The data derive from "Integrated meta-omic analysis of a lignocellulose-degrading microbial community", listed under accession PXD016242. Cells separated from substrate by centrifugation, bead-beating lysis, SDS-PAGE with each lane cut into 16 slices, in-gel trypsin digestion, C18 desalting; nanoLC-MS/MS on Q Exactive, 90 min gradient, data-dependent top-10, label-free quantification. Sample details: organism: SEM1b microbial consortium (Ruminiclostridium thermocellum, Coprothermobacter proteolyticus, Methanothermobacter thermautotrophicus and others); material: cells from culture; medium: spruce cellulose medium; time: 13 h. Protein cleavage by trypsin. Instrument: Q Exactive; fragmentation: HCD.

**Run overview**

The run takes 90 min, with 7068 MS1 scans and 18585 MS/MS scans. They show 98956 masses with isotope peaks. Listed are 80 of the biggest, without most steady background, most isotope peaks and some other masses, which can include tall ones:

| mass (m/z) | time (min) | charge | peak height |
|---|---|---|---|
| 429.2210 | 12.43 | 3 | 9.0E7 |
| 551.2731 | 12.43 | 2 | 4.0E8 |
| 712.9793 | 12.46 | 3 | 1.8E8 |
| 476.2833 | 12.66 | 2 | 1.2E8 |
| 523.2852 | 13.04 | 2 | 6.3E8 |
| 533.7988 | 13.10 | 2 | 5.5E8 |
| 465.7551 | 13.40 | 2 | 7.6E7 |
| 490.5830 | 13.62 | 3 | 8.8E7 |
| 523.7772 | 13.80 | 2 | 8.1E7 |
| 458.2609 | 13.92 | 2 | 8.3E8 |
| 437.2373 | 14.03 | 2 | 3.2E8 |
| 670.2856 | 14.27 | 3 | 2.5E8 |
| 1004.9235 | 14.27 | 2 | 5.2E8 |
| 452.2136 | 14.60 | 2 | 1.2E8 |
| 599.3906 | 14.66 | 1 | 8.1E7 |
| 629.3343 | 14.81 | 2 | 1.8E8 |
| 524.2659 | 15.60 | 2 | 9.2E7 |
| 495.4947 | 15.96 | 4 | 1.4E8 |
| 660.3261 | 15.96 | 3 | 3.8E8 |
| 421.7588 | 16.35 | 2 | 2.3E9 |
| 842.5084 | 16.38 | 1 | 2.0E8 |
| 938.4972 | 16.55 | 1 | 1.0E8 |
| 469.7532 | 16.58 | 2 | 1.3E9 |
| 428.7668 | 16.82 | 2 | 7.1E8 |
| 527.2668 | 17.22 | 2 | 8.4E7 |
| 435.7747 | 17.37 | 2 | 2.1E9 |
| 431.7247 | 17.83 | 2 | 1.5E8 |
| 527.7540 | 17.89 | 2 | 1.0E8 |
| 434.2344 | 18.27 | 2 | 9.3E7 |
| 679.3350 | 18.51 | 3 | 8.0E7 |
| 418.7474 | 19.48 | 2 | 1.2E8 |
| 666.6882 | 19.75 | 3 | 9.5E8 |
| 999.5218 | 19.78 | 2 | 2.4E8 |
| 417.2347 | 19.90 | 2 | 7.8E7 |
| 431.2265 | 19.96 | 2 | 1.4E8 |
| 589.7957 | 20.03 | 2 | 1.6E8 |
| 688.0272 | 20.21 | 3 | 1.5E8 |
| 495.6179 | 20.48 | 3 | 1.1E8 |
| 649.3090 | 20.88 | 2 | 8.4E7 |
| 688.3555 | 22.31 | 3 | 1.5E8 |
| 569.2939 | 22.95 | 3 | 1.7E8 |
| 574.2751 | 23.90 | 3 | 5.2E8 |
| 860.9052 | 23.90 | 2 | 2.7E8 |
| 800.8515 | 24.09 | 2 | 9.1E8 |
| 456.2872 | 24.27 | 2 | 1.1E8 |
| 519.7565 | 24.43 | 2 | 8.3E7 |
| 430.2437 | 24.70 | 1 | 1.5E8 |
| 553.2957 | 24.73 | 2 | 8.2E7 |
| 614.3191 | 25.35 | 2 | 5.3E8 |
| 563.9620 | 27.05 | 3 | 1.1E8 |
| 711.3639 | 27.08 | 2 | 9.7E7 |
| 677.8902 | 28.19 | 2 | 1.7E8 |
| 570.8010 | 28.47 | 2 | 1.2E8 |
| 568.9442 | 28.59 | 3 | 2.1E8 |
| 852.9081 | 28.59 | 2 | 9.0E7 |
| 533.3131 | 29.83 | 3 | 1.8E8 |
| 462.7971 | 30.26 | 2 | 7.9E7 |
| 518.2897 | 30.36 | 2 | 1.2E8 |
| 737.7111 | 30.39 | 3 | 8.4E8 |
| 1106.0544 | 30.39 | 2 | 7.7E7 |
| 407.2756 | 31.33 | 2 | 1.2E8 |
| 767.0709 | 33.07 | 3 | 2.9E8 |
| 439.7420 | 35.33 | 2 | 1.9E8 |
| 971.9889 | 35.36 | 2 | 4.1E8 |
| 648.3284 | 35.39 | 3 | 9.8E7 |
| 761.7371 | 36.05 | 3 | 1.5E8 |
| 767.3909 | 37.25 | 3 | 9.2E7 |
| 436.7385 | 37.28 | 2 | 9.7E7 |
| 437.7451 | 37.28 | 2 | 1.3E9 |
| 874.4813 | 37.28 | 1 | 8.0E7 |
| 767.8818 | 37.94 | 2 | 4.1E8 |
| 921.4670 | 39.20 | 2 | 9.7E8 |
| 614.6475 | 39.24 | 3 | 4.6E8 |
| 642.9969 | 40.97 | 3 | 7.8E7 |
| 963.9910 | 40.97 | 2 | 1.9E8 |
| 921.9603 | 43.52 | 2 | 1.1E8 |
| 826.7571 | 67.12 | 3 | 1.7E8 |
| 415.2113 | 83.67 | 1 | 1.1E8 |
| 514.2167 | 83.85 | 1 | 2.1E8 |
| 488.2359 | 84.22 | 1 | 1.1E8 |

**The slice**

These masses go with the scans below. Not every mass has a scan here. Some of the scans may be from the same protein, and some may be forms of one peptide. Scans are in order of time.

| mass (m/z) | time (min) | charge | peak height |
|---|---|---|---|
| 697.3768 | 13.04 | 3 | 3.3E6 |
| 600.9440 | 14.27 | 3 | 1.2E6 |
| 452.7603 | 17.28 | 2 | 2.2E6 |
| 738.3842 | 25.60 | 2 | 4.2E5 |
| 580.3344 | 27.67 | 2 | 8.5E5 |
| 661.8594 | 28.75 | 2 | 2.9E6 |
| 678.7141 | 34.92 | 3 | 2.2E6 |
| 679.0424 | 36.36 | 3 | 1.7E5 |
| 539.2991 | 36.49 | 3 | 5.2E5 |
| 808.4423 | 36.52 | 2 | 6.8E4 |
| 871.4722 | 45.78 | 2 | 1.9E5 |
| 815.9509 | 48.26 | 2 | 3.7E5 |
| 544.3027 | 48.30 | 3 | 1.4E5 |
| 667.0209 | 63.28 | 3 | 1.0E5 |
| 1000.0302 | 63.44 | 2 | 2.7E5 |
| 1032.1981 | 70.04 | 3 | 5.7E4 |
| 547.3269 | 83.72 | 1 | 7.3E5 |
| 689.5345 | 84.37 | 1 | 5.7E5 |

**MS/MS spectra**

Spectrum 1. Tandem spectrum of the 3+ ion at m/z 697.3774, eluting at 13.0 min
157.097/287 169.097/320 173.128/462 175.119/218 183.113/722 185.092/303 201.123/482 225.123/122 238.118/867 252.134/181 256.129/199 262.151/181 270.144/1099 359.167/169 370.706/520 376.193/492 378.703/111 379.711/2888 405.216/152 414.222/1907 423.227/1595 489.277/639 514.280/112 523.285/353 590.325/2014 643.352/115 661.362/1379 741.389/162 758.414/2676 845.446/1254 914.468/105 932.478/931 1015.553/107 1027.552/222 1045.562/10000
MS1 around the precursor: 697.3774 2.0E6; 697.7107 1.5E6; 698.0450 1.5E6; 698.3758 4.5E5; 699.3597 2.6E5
Possible identities: none found

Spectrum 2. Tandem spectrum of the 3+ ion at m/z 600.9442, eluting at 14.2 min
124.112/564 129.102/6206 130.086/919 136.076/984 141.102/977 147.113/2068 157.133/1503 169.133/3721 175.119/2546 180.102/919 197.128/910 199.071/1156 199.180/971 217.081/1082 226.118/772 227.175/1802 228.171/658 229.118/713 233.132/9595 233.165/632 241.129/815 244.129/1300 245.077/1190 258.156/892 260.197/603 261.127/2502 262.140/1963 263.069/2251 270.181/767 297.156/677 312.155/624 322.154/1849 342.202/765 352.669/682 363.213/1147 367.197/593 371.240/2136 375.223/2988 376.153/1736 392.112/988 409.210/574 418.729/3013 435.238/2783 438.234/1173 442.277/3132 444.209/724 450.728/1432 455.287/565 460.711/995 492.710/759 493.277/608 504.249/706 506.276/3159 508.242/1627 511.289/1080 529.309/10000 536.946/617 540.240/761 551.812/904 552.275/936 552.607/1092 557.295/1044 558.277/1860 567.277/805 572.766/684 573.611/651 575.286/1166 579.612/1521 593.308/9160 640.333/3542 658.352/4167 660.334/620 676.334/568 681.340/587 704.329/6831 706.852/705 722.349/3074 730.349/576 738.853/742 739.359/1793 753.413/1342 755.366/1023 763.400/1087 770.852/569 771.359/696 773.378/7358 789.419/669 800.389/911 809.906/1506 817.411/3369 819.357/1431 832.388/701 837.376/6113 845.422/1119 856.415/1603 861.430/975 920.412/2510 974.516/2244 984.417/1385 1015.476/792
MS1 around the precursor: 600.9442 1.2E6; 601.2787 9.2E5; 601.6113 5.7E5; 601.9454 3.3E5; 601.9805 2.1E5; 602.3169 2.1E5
Possible identities: {"M[Oxidation]IDKAEIM[Dioxidation]DESAIMR": "45%", "M[Oxidation]IDKAEIMDESAIM[Dioxidation]R": "40%"}
Peak annotations, assuming the first: y1 at 175.119, b2-CH4SO at 197.128, a2 at 233.132, b2 at 261.127, b3-CH4SO at 312.155, b6++ at 352.669, b3 at 376.153, b7++ at 409.210, y8++ at 492.710, b4 at 504.249, b5-CH4SO at 511.289, b5 at 575.286, prec-CH4SO+++ at 579.612, b6-CH4SO at 640.333, a6 at 676.334, b6 at 704.329, b7-CH4SO at 753.413, y13++ at 770.852, y13++ isotope at 771.359, a7 at 789.419, b7-NH3 at 800.389, b7 at 817.411, y8 at 984.417

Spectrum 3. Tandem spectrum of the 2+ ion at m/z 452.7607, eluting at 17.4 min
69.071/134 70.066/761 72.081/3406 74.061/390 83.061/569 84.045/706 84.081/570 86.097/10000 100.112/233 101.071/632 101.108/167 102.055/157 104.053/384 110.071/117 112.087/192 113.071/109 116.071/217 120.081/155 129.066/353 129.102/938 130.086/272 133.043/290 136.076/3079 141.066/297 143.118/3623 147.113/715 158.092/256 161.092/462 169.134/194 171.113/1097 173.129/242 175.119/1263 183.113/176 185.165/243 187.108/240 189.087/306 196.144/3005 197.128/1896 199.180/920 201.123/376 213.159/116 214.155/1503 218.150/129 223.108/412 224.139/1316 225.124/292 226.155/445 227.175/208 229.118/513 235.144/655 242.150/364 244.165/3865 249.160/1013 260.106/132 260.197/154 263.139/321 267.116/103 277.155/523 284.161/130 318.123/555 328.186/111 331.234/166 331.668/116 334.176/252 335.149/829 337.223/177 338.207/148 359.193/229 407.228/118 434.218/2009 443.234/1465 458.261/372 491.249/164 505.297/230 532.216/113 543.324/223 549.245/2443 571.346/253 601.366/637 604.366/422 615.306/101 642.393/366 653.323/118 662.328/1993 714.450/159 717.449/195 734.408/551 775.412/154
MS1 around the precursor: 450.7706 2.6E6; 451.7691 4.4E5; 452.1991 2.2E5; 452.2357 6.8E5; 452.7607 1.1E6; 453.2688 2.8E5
Possible identities: {"AVYIVDPK": "90%"}
Peak annotations: immonium P at 70.066, immonium V at 72.081, immonium K-NH3 at 84.081, immonium L/I at 86.097, immonium K at 101.108, y1-H2O at 129.102, y1-NH3 at 130.086, immonium Y at 136.076, a2 at 143.118, y1 at 147.113, b2 at 171.113, internal IV-CO at 185.165, internal IV at 213.159, y2-H2O at 226.155, internal VY-CO at 235.144, y2 at 244.165, internal YI-CO at 249.160, internal VY at 263.139, internal YI at 277.155, internal IVD at 328.186, b3 at 334.176, y3 at 359.193, y4 at 458.261, internal YIVD at 491.249, y5 at 571.346, y6 at 734.408

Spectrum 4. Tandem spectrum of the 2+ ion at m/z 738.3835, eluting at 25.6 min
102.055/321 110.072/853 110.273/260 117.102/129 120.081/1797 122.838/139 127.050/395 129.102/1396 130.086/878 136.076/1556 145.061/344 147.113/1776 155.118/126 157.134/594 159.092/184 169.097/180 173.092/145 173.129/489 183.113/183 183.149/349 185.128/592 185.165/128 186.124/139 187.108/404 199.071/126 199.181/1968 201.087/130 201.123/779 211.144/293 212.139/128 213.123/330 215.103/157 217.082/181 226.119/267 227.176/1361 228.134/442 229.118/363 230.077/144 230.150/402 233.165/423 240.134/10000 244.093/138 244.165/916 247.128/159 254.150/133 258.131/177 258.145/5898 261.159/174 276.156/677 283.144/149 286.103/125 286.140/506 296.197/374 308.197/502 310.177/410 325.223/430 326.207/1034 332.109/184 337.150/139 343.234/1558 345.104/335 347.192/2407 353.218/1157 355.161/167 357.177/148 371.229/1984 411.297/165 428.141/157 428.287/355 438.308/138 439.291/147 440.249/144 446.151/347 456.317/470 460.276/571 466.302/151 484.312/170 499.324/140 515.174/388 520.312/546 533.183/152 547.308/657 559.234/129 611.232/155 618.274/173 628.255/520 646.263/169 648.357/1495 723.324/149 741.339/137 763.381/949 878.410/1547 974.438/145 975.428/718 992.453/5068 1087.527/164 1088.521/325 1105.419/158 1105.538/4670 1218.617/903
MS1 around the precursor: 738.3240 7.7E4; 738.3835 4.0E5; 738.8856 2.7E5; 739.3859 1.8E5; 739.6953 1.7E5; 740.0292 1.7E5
Possible identities: {"GSLLLNDDTSIAEK": "99%"}
Peak annotations: immonium E at 102.055, b2-H2O at 127.050, y1-H2O at 129.102, y1-NH3 at 130.086, b2 at 145.061, y1 at 147.113, internal IA-CO at 157.134, internal AE-CO at 173.092, internal SL-CO at 173.129, internal SL-H2O at 183.113, internal IA at 185.128, internal DT-H2O at 199.071, internal LL-CO at 199.181, internal AE at 201.087, internal SL at 201.123, internal DT at 217.082, internal LL at 227.176, internal LN at 228.134, internal ND at 230.077, a3 at 230.150, b3-H2O at 240.134, b3 at 258.145, y2 at 276.156, internal DDT at 332.109, a4 at 343.234, internal NDD at 345.104, y3 at 347.192, b4-H2O at 353.218, b4 at 371.229, internal NDDT at 446.151, a5 at 456.317, y4 at 460.276, b5-H2O at 466.302, b5 at 484.312, y5 at 547.308, y6 at 648.357, y7 at 763.381, y8 at 878.410, y9-H2O at 974.438, y9-NH3 at 975.428, y9 at 992.453, y10-H2O at 1087.527, y10 at 1105.538, y11 at 1218.617

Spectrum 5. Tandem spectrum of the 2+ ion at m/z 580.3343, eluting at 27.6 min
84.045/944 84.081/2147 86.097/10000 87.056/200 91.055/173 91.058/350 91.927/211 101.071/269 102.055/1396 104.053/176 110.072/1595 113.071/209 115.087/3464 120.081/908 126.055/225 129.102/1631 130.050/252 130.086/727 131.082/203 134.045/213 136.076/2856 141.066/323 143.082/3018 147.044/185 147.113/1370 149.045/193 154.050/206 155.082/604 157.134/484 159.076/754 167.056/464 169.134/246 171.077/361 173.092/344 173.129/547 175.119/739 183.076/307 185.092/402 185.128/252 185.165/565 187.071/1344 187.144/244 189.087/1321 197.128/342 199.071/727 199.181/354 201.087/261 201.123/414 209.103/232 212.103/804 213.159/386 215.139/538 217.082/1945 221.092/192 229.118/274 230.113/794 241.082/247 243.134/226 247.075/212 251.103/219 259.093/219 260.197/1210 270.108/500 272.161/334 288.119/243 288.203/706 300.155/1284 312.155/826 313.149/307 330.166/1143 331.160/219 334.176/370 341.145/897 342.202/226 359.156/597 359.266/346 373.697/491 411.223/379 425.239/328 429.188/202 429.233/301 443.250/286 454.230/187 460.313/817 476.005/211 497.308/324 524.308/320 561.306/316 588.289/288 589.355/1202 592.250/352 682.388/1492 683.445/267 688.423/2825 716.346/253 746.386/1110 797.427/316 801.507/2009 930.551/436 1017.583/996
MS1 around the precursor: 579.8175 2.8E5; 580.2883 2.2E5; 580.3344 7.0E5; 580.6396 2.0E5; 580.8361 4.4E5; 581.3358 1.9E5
Possible identities: {"AASEIVETVLK": "99%"}
Peak annotations: immonium E-H2O at 84.045, immonium K-NH3 at 84.081, immonium L/I at 86.097, immonium E at 102.055, a2 at 115.087, y1-H2O at 129.102, y1-NH3 at 130.086, internal AS-CO at 131.082, internal AS-H2O at 141.066, b2 at 143.082, y1 at 147.113, internal AS at 159.076, internal TV-CO at 173.129, internal IV-CO at 185.165, internal SE-CO at 189.087, internal SE-H2O at 199.071, internal TV at 201.123, b3-H2O at 212.103, internal IV at 213.159, internal EI-CO at 215.139, internal SE at 217.082, internal VE at 229.118, b3 at 230.113, internal EI at 243.134, y2 at 260.197, internal ASE-H2O at 270.108, internal ASE at 288.119, internal SEI-H2O at 312.155, internal SEI at 330.166, a4 at 331.160, b4-H2O at 341.145, internal EIV at 342.202, b4 at 359.156, y3 at 359.266, internal SEIV at 429.233, internal IVET at 443.250, b5-H2O at 454.230, y4 at 460.313, y5 at 589.355, y6 at 688.423, y7 at 801.507, y8 at 930.551, y9 at 1017.583

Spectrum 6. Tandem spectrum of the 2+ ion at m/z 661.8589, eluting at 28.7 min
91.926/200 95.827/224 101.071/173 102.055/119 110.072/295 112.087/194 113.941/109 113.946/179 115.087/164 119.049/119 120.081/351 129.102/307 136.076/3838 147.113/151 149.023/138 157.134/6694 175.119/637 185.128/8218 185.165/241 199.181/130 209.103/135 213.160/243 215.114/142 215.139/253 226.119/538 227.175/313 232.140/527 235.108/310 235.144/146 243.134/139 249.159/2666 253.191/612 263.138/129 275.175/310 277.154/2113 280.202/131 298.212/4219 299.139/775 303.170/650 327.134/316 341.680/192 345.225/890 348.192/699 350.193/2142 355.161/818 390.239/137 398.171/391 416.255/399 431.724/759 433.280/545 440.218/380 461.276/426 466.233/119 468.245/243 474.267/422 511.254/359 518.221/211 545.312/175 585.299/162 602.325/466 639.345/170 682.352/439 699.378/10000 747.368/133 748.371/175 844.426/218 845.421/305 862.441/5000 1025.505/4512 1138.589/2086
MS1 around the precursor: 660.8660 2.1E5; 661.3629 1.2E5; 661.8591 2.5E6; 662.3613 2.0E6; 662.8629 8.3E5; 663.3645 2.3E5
Possible identities: {"AILYYPQEIGR": "95%"}
Peak annotations: immonium Q at 101.071, immonium E at 102.055, immonium R-NH3 at 112.087, immonium Y at 136.076, a2 at 157.134, y1 at 175.119, b2 at 185.128, internal IL-CO at 199.181, y2-NH3 at 215.114, internal EI-CO at 215.139, internal PQ at 226.119, internal IL at 227.175, y2 at 232.140, internal EI at 243.134, internal LY-CO at 249.159, internal LY at 277.154, b3-H2O at 280.202, b3 at 298.212, internal YY-CO at 299.139, internal YY at 327.134, y6-NH3++ at 341.680, y3 at 345.225, y6++ at 350.193, internal PQE at 355.161, internal ILY at 390.239, y7++ at 431.724, a4 at 433.280, internal LYY at 440.218, b4 at 461.276, internal PQEI at 468.245, y4 at 474.267, internal YPQE at 518.221, y5-NH3 at 585.299, y5 at 602.325, y6-NH3 at 682.352, y6 at 699.378, y7-H2O at 844.426, y7-NH3 at 845.421, y7 at 862.441, y8 at 1025.505, y9 at 1138.589

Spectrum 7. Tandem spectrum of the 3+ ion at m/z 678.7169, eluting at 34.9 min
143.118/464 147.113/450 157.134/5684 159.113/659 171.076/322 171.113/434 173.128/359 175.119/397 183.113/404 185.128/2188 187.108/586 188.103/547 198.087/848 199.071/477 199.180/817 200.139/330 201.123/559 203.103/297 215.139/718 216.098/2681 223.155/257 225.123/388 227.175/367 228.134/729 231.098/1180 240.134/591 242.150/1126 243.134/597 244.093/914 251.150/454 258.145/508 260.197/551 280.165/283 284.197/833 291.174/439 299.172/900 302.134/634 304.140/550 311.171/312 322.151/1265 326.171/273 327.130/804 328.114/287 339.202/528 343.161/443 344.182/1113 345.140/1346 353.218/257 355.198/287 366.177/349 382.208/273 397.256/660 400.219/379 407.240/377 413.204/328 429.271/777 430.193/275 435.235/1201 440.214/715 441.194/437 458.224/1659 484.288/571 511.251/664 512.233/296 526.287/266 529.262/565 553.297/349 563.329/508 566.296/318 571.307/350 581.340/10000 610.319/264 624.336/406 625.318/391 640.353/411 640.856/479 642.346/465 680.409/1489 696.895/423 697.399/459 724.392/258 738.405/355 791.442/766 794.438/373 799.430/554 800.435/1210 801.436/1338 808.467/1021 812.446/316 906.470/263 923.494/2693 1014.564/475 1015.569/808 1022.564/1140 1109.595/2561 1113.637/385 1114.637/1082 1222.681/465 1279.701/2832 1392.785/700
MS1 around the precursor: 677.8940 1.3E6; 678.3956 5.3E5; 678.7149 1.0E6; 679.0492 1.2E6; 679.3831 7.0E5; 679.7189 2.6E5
Possible identities: {"ALNTELIGLSVDQVPSHIK": "99%"}
Peak annotations: internal IG-CO at 143.118, y1 at 147.113, a2 at 157.134, internal SV-CO at 159.113, internal IG at 171.113, internal LS-CO at 173.128, internal LS-H2O at 183.113, b2 at 185.128, internal SV at 187.108, internal NT-CO at 188.103, internal NT-H2O at 198.087, internal LI-CO at 199.180, internal LN-CO at 200.139, internal LS at 201.123, internal TE-CO at 203.103, internal EL-CO at 215.139, internal NT at 216.098, internal HI-CO at 223.155, internal EL-H2O at 225.123, internal LI at 227.175, internal LN at 228.134, internal TE at 231.098, internal GLS-H2O at 240.134, internal EL at 243.134, internal DQ at 244.093, internal HI at 251.150, internal GLS at 258.145, y2 at 260.197, internal LIG at 284.197, y5++ at 291.174, b3 at 299.172, internal SVD at 302.134, internal PSH-H2O at 304.140, internal PSH at 322.151, internal TEL-H2O at 326.171, internal NTE-H2O at 327.130, internal VDQ at 343.161, internal TEL at 344.182, internal NTE at 345.140, b4-H2O at 382.208, y3 at 397.256, b4 at 400.219, internal SVDQ at 430.193, internal PSHI at 435.235, internal DQVP at 440.214, internal LNTE at 458.224, y4 at 484.288, b5-H2O at 511.251, b5-NH3 at 512.233, b5 at 529.262, y5-H2O at 563.329, y5 at 581.340, b6-H2O at 624.336, b6-NH3 at 625.318, y12++ at 640.353, y12++ isotope at 640.856, b6 at 642.346, y6 at 680.409, y13++ at 696.895, y13++ isotope at 697.399, b7-NH3 at 738.405, y7-NH3 at 791.442, b8-H2O at 794.438, y7 at 808.467, b8 at 812.446, y8-NH3 at 906.470, y8 at 923.494, y9 at 1022.564, y10 at 1109.595, y11 at 1222.681, y12 at 1279.701, y13 at 1392.785

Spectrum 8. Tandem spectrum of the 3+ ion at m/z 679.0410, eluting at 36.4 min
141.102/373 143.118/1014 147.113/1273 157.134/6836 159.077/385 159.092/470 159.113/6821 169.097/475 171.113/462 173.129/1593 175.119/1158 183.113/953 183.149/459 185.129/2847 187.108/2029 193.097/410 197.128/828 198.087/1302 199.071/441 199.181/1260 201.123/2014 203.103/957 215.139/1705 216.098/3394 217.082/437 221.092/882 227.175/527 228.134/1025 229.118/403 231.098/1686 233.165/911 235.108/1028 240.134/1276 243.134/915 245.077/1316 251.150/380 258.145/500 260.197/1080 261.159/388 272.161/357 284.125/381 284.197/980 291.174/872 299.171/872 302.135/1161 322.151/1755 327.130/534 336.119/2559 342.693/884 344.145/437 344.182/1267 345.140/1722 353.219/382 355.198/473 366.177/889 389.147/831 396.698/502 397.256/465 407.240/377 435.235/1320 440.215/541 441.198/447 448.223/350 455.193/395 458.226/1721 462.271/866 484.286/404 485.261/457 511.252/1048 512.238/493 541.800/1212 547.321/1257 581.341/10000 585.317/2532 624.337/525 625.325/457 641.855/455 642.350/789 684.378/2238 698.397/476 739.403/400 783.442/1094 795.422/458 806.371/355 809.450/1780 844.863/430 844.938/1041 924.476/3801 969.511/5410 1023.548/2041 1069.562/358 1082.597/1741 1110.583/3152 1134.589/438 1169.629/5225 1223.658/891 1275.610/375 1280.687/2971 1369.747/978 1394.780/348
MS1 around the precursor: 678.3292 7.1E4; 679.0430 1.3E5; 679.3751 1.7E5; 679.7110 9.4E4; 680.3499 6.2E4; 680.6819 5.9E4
Against scan 7, the neutral mass is about 0.97 Da heavier. The peaks in common include scan 7's b3, b6, y1, y2, y3, y4, y5 and y5++. Moved by the same mass: scan 7's y7 to 809.450, y8 to 924.476, y9 to 1023.548, y10 to 1110.583, y11 to 1223.658.
Possible identities: {"ALNTELIGLSVDQ[Deamidated]VPSHIK": "98%"}
Peak annotations: y1 at 147.113, a2 at 157.134, b2 at 185.129, internal GLS-H2O at 240.134, internal GLS at 258.145, y2 at 260.197, internal SVD-H2O at 284.125, internal LIG at 284.197, y5++ at 291.174, b3 at 299.171, internal SVD at 302.135, internal PSH at 322.151, internal NTE-H2O at 327.130, internal VDQ[Deamidated] at 344.145, internal TEL at 344.182, internal NTE at 345.140, y3 at 397.256, internal PSHI at 435.235, internal DQ[Deamidated]VP at 441.198, internal LNTE at 458.226, y4 at 484.286, b5-H2O at 511.252, b5-NH3 at 512.238, y5 at 581.341, b6-H2O at 624.337, b6-NH3 at 625.325, b6 at 642.350, b8-NH3 at 795.422, y7 at 809.450, y8 at 924.476, y9 at 1023.548, y10 at 1110.583, y11 at 1223.658, y12 at 1280.687

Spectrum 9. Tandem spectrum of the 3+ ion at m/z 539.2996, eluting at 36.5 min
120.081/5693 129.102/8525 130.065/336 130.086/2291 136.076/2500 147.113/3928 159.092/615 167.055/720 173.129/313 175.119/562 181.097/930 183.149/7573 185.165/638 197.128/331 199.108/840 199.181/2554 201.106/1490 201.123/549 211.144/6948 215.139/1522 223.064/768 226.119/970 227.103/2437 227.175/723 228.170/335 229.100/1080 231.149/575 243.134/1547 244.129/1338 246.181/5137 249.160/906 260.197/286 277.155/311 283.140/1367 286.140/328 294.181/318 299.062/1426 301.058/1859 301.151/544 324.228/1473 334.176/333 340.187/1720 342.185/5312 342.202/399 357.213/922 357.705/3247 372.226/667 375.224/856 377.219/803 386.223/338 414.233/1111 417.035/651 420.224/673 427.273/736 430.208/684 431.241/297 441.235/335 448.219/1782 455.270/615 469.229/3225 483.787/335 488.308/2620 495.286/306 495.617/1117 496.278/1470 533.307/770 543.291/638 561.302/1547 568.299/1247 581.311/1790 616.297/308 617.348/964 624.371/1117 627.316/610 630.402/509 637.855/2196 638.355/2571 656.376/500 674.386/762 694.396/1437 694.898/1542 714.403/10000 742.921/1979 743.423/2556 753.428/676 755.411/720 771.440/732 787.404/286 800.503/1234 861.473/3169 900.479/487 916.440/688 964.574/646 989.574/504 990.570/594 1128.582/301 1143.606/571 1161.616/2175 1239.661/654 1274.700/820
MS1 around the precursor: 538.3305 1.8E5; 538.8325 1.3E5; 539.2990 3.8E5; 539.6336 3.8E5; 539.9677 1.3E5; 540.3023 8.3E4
Possible identities: {"MPLIGDKFPELEVK": "99%"}
Peak annotations: immonium F at 120.081, y1-H2O at 129.102, y1-NH3 at 130.086, y1 at 147.113, internal PL-CO at 183.149, internal PE-CO at 199.108, internal LI-CO at 199.181, a2 at 201.106, internal PL at 211.144, internal EL-CO at 215.139, internal PE at 227.103, internal LI at 227.175, y2-H2O at 228.170, b2 at 229.100, internal EL at 243.134, internal DK at 244.129, y2 at 246.181, internal IGD at 286.140, internal GDK at 301.151, internal PLI at 324.228, internal PEL at 340.187, b3 at 342.185, internal LEV at 342.202, y3-H2O at 357.213, y6++ at 357.705, y3 at 375.224, internal IGDK at 414.233, a4 at 427.273, y7++ at 431.241, internal GDKF at 448.219, b4 at 455.270, internal PELE at 469.229, y4 at 488.308, y8++ at 495.286, y13+++ at 495.617, internal PLIGD at 496.278, internal PELEV at 568.299, y10++ at 581.311, y5 at 617.348, internal PLIGDK at 624.371, b6 at 627.316, y11++ at 637.855, y11++ isotope at 638.355, y12++ at 694.396, y12++ isotope at 694.898, y6 at 714.403, y13++ at 742.921, y13++ isotope at 743.423, b7 at 755.411, y7 at 861.473, y8 at 989.574, y8 isotope at 990.570, b10 at 1128.582, y10-H2O at 1143.606, y10 at 1161.616, y11 at 1274.700

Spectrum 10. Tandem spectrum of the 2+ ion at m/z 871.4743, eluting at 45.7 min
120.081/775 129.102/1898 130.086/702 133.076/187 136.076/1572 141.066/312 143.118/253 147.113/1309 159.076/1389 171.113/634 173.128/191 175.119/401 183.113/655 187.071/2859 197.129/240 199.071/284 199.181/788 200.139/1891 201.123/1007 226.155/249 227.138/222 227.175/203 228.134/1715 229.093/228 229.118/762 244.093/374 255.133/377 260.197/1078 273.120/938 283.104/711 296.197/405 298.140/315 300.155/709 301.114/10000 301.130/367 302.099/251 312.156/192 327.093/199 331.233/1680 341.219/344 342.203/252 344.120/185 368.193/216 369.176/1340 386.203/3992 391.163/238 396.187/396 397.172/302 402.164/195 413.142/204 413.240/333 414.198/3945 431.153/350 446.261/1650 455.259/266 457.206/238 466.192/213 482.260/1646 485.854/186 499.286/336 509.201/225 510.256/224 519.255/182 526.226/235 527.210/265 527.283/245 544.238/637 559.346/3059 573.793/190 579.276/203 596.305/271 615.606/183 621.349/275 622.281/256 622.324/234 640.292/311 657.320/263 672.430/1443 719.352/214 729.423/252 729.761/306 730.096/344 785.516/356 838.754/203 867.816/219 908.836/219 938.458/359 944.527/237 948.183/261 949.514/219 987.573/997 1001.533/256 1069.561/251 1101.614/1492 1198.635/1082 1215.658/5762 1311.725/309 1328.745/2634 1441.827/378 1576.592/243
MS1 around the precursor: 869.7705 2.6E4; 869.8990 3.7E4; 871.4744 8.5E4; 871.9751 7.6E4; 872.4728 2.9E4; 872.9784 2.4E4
Possible identities: {"GENLINNDSLILDAIK": "99%"}
Peak annotations: y1-H2O at 129.102, y1-NH3 at 130.086, y1 at 147.113, a2 at 159.076, internal SL-CO at 173.128, internal SL-H2O at 183.113, b2 at 187.071, internal LI-CO at 199.181, internal NL-CO at 200.139, internal SL at 201.123, internal LI at 227.175, internal NL at 228.134, internal NN at 229.093, internal LD at 229.118, internal EN at 244.093, y2 at 260.197, a3 at 273.120, b3-H2O at 283.104, internal LDA at 300.155, b3 at 301.114, y3 at 331.233, internal NLI at 341.219, internal ILD at 342.203, internal NND at 344.120, a4 at 386.203, b4-H2O at 396.187, b4-NH3 at 397.172, internal ILDA at 413.240, b4 at 414.198, internal NNDS at 431.153, y4 at 446.261, internal NLIN at 455.259, internal INND at 457.206, a5 at 499.286, b5-NH3 at 510.256, b5 at 527.283, y5 at 559.346, y6 at 672.430, y7 at 785.516, y9 at 987.573, y10 at 1101.614, y11-NH3 at 1198.635, y11 at 1215.658, y12-NH3 at 1311.725, y12 at 1328.745, y13 at 1441.827

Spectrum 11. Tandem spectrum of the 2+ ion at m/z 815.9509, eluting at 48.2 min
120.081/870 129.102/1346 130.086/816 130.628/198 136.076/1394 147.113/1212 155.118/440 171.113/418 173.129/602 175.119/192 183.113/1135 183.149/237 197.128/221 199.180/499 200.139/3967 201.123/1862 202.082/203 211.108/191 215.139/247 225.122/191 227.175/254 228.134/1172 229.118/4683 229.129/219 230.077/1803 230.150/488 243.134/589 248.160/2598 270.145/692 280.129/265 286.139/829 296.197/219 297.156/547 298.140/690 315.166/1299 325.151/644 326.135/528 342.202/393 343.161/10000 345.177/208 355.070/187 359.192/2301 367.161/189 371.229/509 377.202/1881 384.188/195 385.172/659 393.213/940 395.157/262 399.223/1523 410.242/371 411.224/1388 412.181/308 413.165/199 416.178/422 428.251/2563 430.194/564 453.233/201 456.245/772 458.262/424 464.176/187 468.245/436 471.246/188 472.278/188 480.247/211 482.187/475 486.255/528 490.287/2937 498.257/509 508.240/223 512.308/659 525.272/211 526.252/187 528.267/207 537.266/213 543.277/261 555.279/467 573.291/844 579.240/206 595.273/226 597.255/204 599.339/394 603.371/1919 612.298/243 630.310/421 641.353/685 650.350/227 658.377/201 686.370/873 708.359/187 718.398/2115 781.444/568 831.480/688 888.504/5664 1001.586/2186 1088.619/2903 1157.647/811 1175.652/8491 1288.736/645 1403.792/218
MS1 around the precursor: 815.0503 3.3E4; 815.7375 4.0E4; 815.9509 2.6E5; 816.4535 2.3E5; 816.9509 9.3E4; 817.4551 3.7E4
Possible identities: {"LDNISSLGLDIIETK": "99%"}
Peak annotations: y1-H2O at 129.102, y1-NH3 at 130.086, y1 at 147.113, internal LG at 171.113, internal II-CO at 199.180, internal NI-CO at 200.139, a2 at 201.123, internal DN-CO at 202.082, b2-H2O at 211.108, internal IE-CO at 215.139, internal IE-H2O at 225.122, internal II at 227.175, internal NI at 228.134, b2 at 229.118, internal DN at 230.077, y2-H2O at 230.150, internal IE at 243.134, y2 at 248.160, internal GLD at 286.139, a3 at 315.166, b3-H2O at 325.151, b3-NH3 at 326.135, internal LDI at 342.202, b3 at 343.161, internal SSLG at 345.177, y3-H2O at 359.192, internal SLGL at 371.229, y3 at 377.202, internal LGLD at 399.223, a4 at 428.251, internal DNIS at 430.194, b4 at 456.245, internal DIIE at 471.246, y4-H2O at 472.278, y4 at 490.287, b5-H2O at 525.272, b5-NH3 at 526.252, b5 at 543.277, y5 at 603.371, b6-H2O at 612.298, b6 at 630.310, y6 at 718.398, y7 at 831.480, y8 at 888.504, y9 at 1001.586, y10 at 1088.619, y11-H2O at 1157.647, y11 at 1175.652, y12 at 1288.736

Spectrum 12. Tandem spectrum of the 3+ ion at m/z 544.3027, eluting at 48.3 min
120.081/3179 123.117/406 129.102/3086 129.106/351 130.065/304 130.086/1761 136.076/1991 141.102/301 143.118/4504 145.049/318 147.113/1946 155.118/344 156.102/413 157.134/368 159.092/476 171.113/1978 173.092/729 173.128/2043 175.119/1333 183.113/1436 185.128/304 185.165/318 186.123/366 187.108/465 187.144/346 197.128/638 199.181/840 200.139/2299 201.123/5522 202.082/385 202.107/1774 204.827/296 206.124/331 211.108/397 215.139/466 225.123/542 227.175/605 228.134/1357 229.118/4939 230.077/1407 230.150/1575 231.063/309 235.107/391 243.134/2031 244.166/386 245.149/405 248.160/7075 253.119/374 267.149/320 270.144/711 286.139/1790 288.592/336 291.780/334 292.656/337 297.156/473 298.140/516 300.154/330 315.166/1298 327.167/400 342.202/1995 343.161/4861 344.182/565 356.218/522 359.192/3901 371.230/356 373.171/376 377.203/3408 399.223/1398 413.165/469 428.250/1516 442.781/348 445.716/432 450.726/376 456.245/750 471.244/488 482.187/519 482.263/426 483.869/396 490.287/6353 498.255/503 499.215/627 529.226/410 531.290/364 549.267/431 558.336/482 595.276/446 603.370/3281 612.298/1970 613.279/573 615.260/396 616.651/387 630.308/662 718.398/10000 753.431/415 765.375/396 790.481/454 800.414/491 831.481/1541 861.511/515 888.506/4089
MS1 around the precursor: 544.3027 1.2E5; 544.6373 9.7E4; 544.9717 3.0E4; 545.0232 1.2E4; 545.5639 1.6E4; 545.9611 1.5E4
Same neutral mass as scan 11, at another charge and at about the same time. The peaks in common include that scan's y1, y2, y3, y4, y5, y6, y7 and y8.
Possible identities: {"LDNISSLGLDIIETK": "99%"}
Peak annotations: y1-H2O at 129.102, y1-NH3 at 130.086, internal LG-CO at 143.118, y1 at 147.113, internal LG at 171.113, internal II-CO at 199.181, internal NI-CO at 200.139, a2 at 201.123, internal DN-CO at 202.082, b2-H2O at 211.108, internal IE-CO at 215.139, internal IE-H2O at 225.123, internal II at 227.175, internal NI at 228.134, b2 at 229.118, internal DN at 230.077, y2-H2O at 230.150, internal IE at 243.134, y2 at 248.160, internal GLD at 286.139, a3 at 315.166, internal LDI at 342.202, b3 at 343.161, internal IET at 344.182, internal IIE at 356.218, y3-H2O at 359.192, internal SLGL at 371.230, y3 at 377.203, internal LGLD at 399.223, a4 at 428.250, b4 at 456.245, internal DIIE at 471.244, y4 at 490.287, y5 at 603.370, b6-H2O at 612.298, b6-NH3 at 613.279, b6 at 630.308, y6 at 718.398, b8 at 800.414, y7 at 831.481, y8 at 888.506

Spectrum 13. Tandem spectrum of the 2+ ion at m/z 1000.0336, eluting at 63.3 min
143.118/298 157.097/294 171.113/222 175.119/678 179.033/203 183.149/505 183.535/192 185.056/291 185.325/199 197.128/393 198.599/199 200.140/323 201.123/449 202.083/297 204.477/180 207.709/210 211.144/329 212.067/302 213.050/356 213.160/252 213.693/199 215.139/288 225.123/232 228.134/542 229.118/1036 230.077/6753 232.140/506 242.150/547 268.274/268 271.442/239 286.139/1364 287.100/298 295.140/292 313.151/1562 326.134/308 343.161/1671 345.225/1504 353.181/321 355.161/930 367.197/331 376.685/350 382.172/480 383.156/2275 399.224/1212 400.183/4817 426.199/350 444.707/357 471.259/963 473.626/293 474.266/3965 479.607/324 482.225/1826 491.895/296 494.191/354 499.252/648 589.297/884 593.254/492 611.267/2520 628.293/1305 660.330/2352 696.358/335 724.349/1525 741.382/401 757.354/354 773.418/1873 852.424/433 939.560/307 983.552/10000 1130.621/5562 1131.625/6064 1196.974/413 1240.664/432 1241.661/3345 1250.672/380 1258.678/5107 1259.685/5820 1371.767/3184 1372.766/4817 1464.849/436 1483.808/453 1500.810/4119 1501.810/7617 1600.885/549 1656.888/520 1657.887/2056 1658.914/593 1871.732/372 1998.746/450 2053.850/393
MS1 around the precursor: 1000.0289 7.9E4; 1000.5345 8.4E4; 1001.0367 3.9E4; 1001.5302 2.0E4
Possible identities: {"DNLGVEIQFPIIADELGR": "98%"}
Peak annotations: internal LG-CO at 143.118, internal GV at 157.097, internal LG at 171.113, y1 at 175.119, internal PI-CO at 183.149, internal NL-CO at 200.140, internal VE-CO at 201.123, a2 at 202.083, internal PI at 211.144, b2-H2O at 212.067, b2-NH3 at 213.050, internal NL at 228.134, internal VE at 229.118, b2 at 230.077, y2 at 232.140, internal IQ at 242.150, internal GVE at 286.139, b3-NH3 at 326.134, b3 at 343.161, y3 at 345.225, b4-H2O at 382.172, b4-NH3 at 383.156, internal LGVE at 399.224, b4 at 400.183, a5 at 471.259, y4 at 474.266, b5-NH3 at 482.225, b5 at 499.252, y5 at 589.297, b6-NH3 at 611.267, b6 at 628.293, y6 at 660.330, b7-NH3 at 724.349, b7 at 741.382, y7 at 773.418, y9 at 983.552, y10 at 1130.621, y10 isotope at 1131.625, y11-H2O at 1240.664, y11-NH3 at 1241.661, y11 at 1258.678, y11 isotope at 1259.685, y12 at 1371.767, y12 isotope at 1372.766, y13 at 1500.810, y15 at 1656.888

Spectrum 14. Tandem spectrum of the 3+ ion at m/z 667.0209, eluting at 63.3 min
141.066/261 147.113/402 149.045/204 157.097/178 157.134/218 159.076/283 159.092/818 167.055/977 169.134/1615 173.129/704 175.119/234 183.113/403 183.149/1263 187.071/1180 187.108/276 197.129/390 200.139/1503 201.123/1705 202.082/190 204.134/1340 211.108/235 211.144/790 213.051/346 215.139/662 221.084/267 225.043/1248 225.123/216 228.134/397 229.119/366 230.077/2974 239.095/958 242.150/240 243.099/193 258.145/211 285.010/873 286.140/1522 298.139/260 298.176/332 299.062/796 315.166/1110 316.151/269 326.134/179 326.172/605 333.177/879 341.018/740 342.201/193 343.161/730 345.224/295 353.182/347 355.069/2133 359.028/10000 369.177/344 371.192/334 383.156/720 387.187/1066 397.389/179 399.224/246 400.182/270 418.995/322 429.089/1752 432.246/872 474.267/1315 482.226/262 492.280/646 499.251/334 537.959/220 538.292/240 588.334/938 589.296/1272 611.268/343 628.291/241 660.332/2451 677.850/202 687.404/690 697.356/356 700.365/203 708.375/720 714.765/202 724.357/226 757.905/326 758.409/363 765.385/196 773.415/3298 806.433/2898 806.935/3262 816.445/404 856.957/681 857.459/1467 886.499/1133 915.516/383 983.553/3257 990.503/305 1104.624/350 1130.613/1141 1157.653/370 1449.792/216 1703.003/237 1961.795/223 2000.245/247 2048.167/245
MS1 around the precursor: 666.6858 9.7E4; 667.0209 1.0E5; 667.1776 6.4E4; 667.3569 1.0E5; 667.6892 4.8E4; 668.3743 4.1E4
The same neutral mass as scan 13, at another charge and at about the same time. Recurring here: that scan's y1, y3, y4, y5, y6, y7, y9 and y10.
Possible identities: {"DNLGVEIQFPIIADELGR": "98%"}
Peak annotations: y1 at 175.119, a2 at 202.082, b2-NH3 at 213.051, b2 at 230.077, internal GVE at 286.140, a3 at 315.166, b3-NH3 at 326.134, internal VEI at 342.201, b3 at 343.161, y3 at 345.224, internal EIQ-H2O at 353.182, internal EIQ at 371.192, b4-NH3 at 383.156, internal LGVE at 399.224, b4 at 400.182, y4 at 474.267, b5-NH3 at 482.226, y9++ at 492.280, b5 at 499.251, y5 at 589.296, b6-NH3 at 611.268, b6 at 628.291, y6 at 660.332, b7-NH3 at 724.357, y7 at 773.415, y8 at 886.499, y9 at 983.553, y10 at 1130.613

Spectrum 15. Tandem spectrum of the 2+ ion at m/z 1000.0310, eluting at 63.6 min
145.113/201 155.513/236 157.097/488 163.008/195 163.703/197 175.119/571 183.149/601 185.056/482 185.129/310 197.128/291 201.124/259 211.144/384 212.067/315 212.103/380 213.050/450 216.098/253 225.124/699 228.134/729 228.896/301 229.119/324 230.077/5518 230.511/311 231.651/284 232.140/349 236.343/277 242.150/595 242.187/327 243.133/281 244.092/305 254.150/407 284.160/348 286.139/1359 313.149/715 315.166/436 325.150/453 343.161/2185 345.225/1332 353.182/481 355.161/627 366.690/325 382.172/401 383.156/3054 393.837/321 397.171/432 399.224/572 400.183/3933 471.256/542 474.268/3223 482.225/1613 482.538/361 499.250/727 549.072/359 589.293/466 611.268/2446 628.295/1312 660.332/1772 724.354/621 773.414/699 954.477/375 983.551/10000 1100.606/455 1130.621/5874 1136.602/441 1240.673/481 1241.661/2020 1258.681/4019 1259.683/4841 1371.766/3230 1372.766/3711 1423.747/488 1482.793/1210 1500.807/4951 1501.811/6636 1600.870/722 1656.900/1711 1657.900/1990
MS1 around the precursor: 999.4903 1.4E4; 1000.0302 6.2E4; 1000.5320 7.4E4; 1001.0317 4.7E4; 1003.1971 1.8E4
The same precursor as scan 13 and at about the same time. The peaks in common include scan 13's y6, y7, y9, y10, y11, y12, y13 and y15.
Possible identities: {"DNLGVEIQFPIIADELGR": "98%"}
Peak annotations: internal GV at 157.097, y1 at 175.119, internal PI-CO at 183.149, internal IA at 185.129, internal VE-CO at 201.124, internal PI at 211.144, b2-H2O at 212.067, b2-NH3 at 213.050, internal EI-H2O at 225.124, internal NL at 228.134, internal VE at 229.119, b2 at 230.077, y2 at 232.140, internal IQ at 242.150, internal EI at 243.133, internal GVE at 286.139, a3 at 315.166, b3-H2O at 325.150, b3 at 343.161, y3 at 345.225, b4-H2O at 382.172, b4-NH3 at 383.156, internal LGVE at 399.224, b4 at 400.183, a5 at 471.256, y4 at 474.268, b5-NH3 at 482.225, b5 at 499.250, y5 at 589.293, b6-NH3 at 611.268, b6 at 628.295, y6 at 660.332, b7-NH3 at 724.354, y7 at 773.414, y9 at 983.551, y10 at 1130.621, y11-H2O at 1240.673, y11-NH3 at 1241.661, y11 at 1258.681, y11 isotope at 1259.683, y12 at 1371.766, y12 isotope at 1372.766, y13-H2O at 1482.793, y13 at 1500.807, y13 isotope at 1501.811, y15 at 1656.900, y15 isotope at 1657.900

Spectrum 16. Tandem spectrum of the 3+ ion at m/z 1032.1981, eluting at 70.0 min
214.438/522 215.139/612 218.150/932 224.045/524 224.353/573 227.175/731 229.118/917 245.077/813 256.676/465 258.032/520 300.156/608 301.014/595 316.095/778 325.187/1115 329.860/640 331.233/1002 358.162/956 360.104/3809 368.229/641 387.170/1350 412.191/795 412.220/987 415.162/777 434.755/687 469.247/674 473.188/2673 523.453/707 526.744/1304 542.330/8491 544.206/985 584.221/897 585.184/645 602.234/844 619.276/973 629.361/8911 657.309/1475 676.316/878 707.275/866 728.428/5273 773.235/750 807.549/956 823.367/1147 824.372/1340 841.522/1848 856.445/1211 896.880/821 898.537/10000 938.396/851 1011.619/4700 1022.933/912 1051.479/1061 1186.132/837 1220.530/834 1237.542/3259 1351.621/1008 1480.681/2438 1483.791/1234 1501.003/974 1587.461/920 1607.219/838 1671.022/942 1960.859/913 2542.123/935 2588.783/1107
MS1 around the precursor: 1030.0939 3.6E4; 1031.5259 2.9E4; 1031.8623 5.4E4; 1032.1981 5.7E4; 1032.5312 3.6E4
Possible identities: unidentified

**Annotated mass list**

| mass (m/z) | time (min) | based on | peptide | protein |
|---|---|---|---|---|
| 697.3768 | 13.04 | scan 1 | unlabelled | - |
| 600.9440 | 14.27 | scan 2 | M[Oxidation]IDKAEIM[Dioxidation]DESAIMR (site uncertain) | pyrR |
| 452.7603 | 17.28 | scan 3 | AVYIVDPK | Peroxiredoxin (B5Y6N1) |
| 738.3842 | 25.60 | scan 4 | GSLLLNDDTSIAEK | Single cache domain-containing protein (A3DJX9) |
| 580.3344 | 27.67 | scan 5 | AASEIVETVLK | Single cache domain-containing protein (A3DJX9) |
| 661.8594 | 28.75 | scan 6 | AILYYPQEIGR | Peroxiredoxin (B5Y6N1) |
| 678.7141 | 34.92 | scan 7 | ALNTELIGLSVDQVPSHIK | Peroxiredoxin (B5Y6N1) |
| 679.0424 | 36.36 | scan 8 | ALNTELIGLSVDQ[Deamidated]VPSHIK | Peroxiredoxin (B5Y6N1) |
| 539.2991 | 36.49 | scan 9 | MPLIGDKFPELEVK | Peroxiredoxin (B5Y6N1) |
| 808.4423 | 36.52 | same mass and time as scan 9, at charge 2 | MPLIGDKFPELEVK | Peroxiredoxin (B5Y6N1) |
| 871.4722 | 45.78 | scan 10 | GENLINNDSLILDAIK | Single cache domain-containing protein (A3DJX9) |
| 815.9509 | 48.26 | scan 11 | LDNISSLGLDIIETK | Single cache domain-containing protein (A3DJX9) |
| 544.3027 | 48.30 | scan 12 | LDNISSLGLDIIETK | Single cache domain-containing protein (A3DJX9) |
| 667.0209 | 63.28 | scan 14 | DNLGVEIQFPIIADELGR | Peroxiredoxin (B5Y6N1) |
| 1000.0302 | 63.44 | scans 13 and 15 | DNLGVEIQFPIIADELGR | Peroxiredoxin (B5Y6N1) |
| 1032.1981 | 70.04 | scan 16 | unlabelled | - |
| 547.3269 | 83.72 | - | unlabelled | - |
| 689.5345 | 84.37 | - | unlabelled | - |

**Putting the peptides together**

- Scans 3, 6, 7, 8, 9, 13, 14 and 15: 5 peptides of Peroxiredoxin (COPRO5265_0056, B5Y6N1, Coprothermobacter proteolyticus). These scans cover residues 8-21, 67-85, 92-109, 128-135 and 140-150 of its 216 residues.
- Scans 4, 5, 10, 11 and 12: 4 peptides of Single cache domain-containing protein (Cthe_3062, A3DJX9, Acetivibrio thermocellus). These scans cover residues 46-60, 75-90, 305-318 and 353-363 of its 460 residues.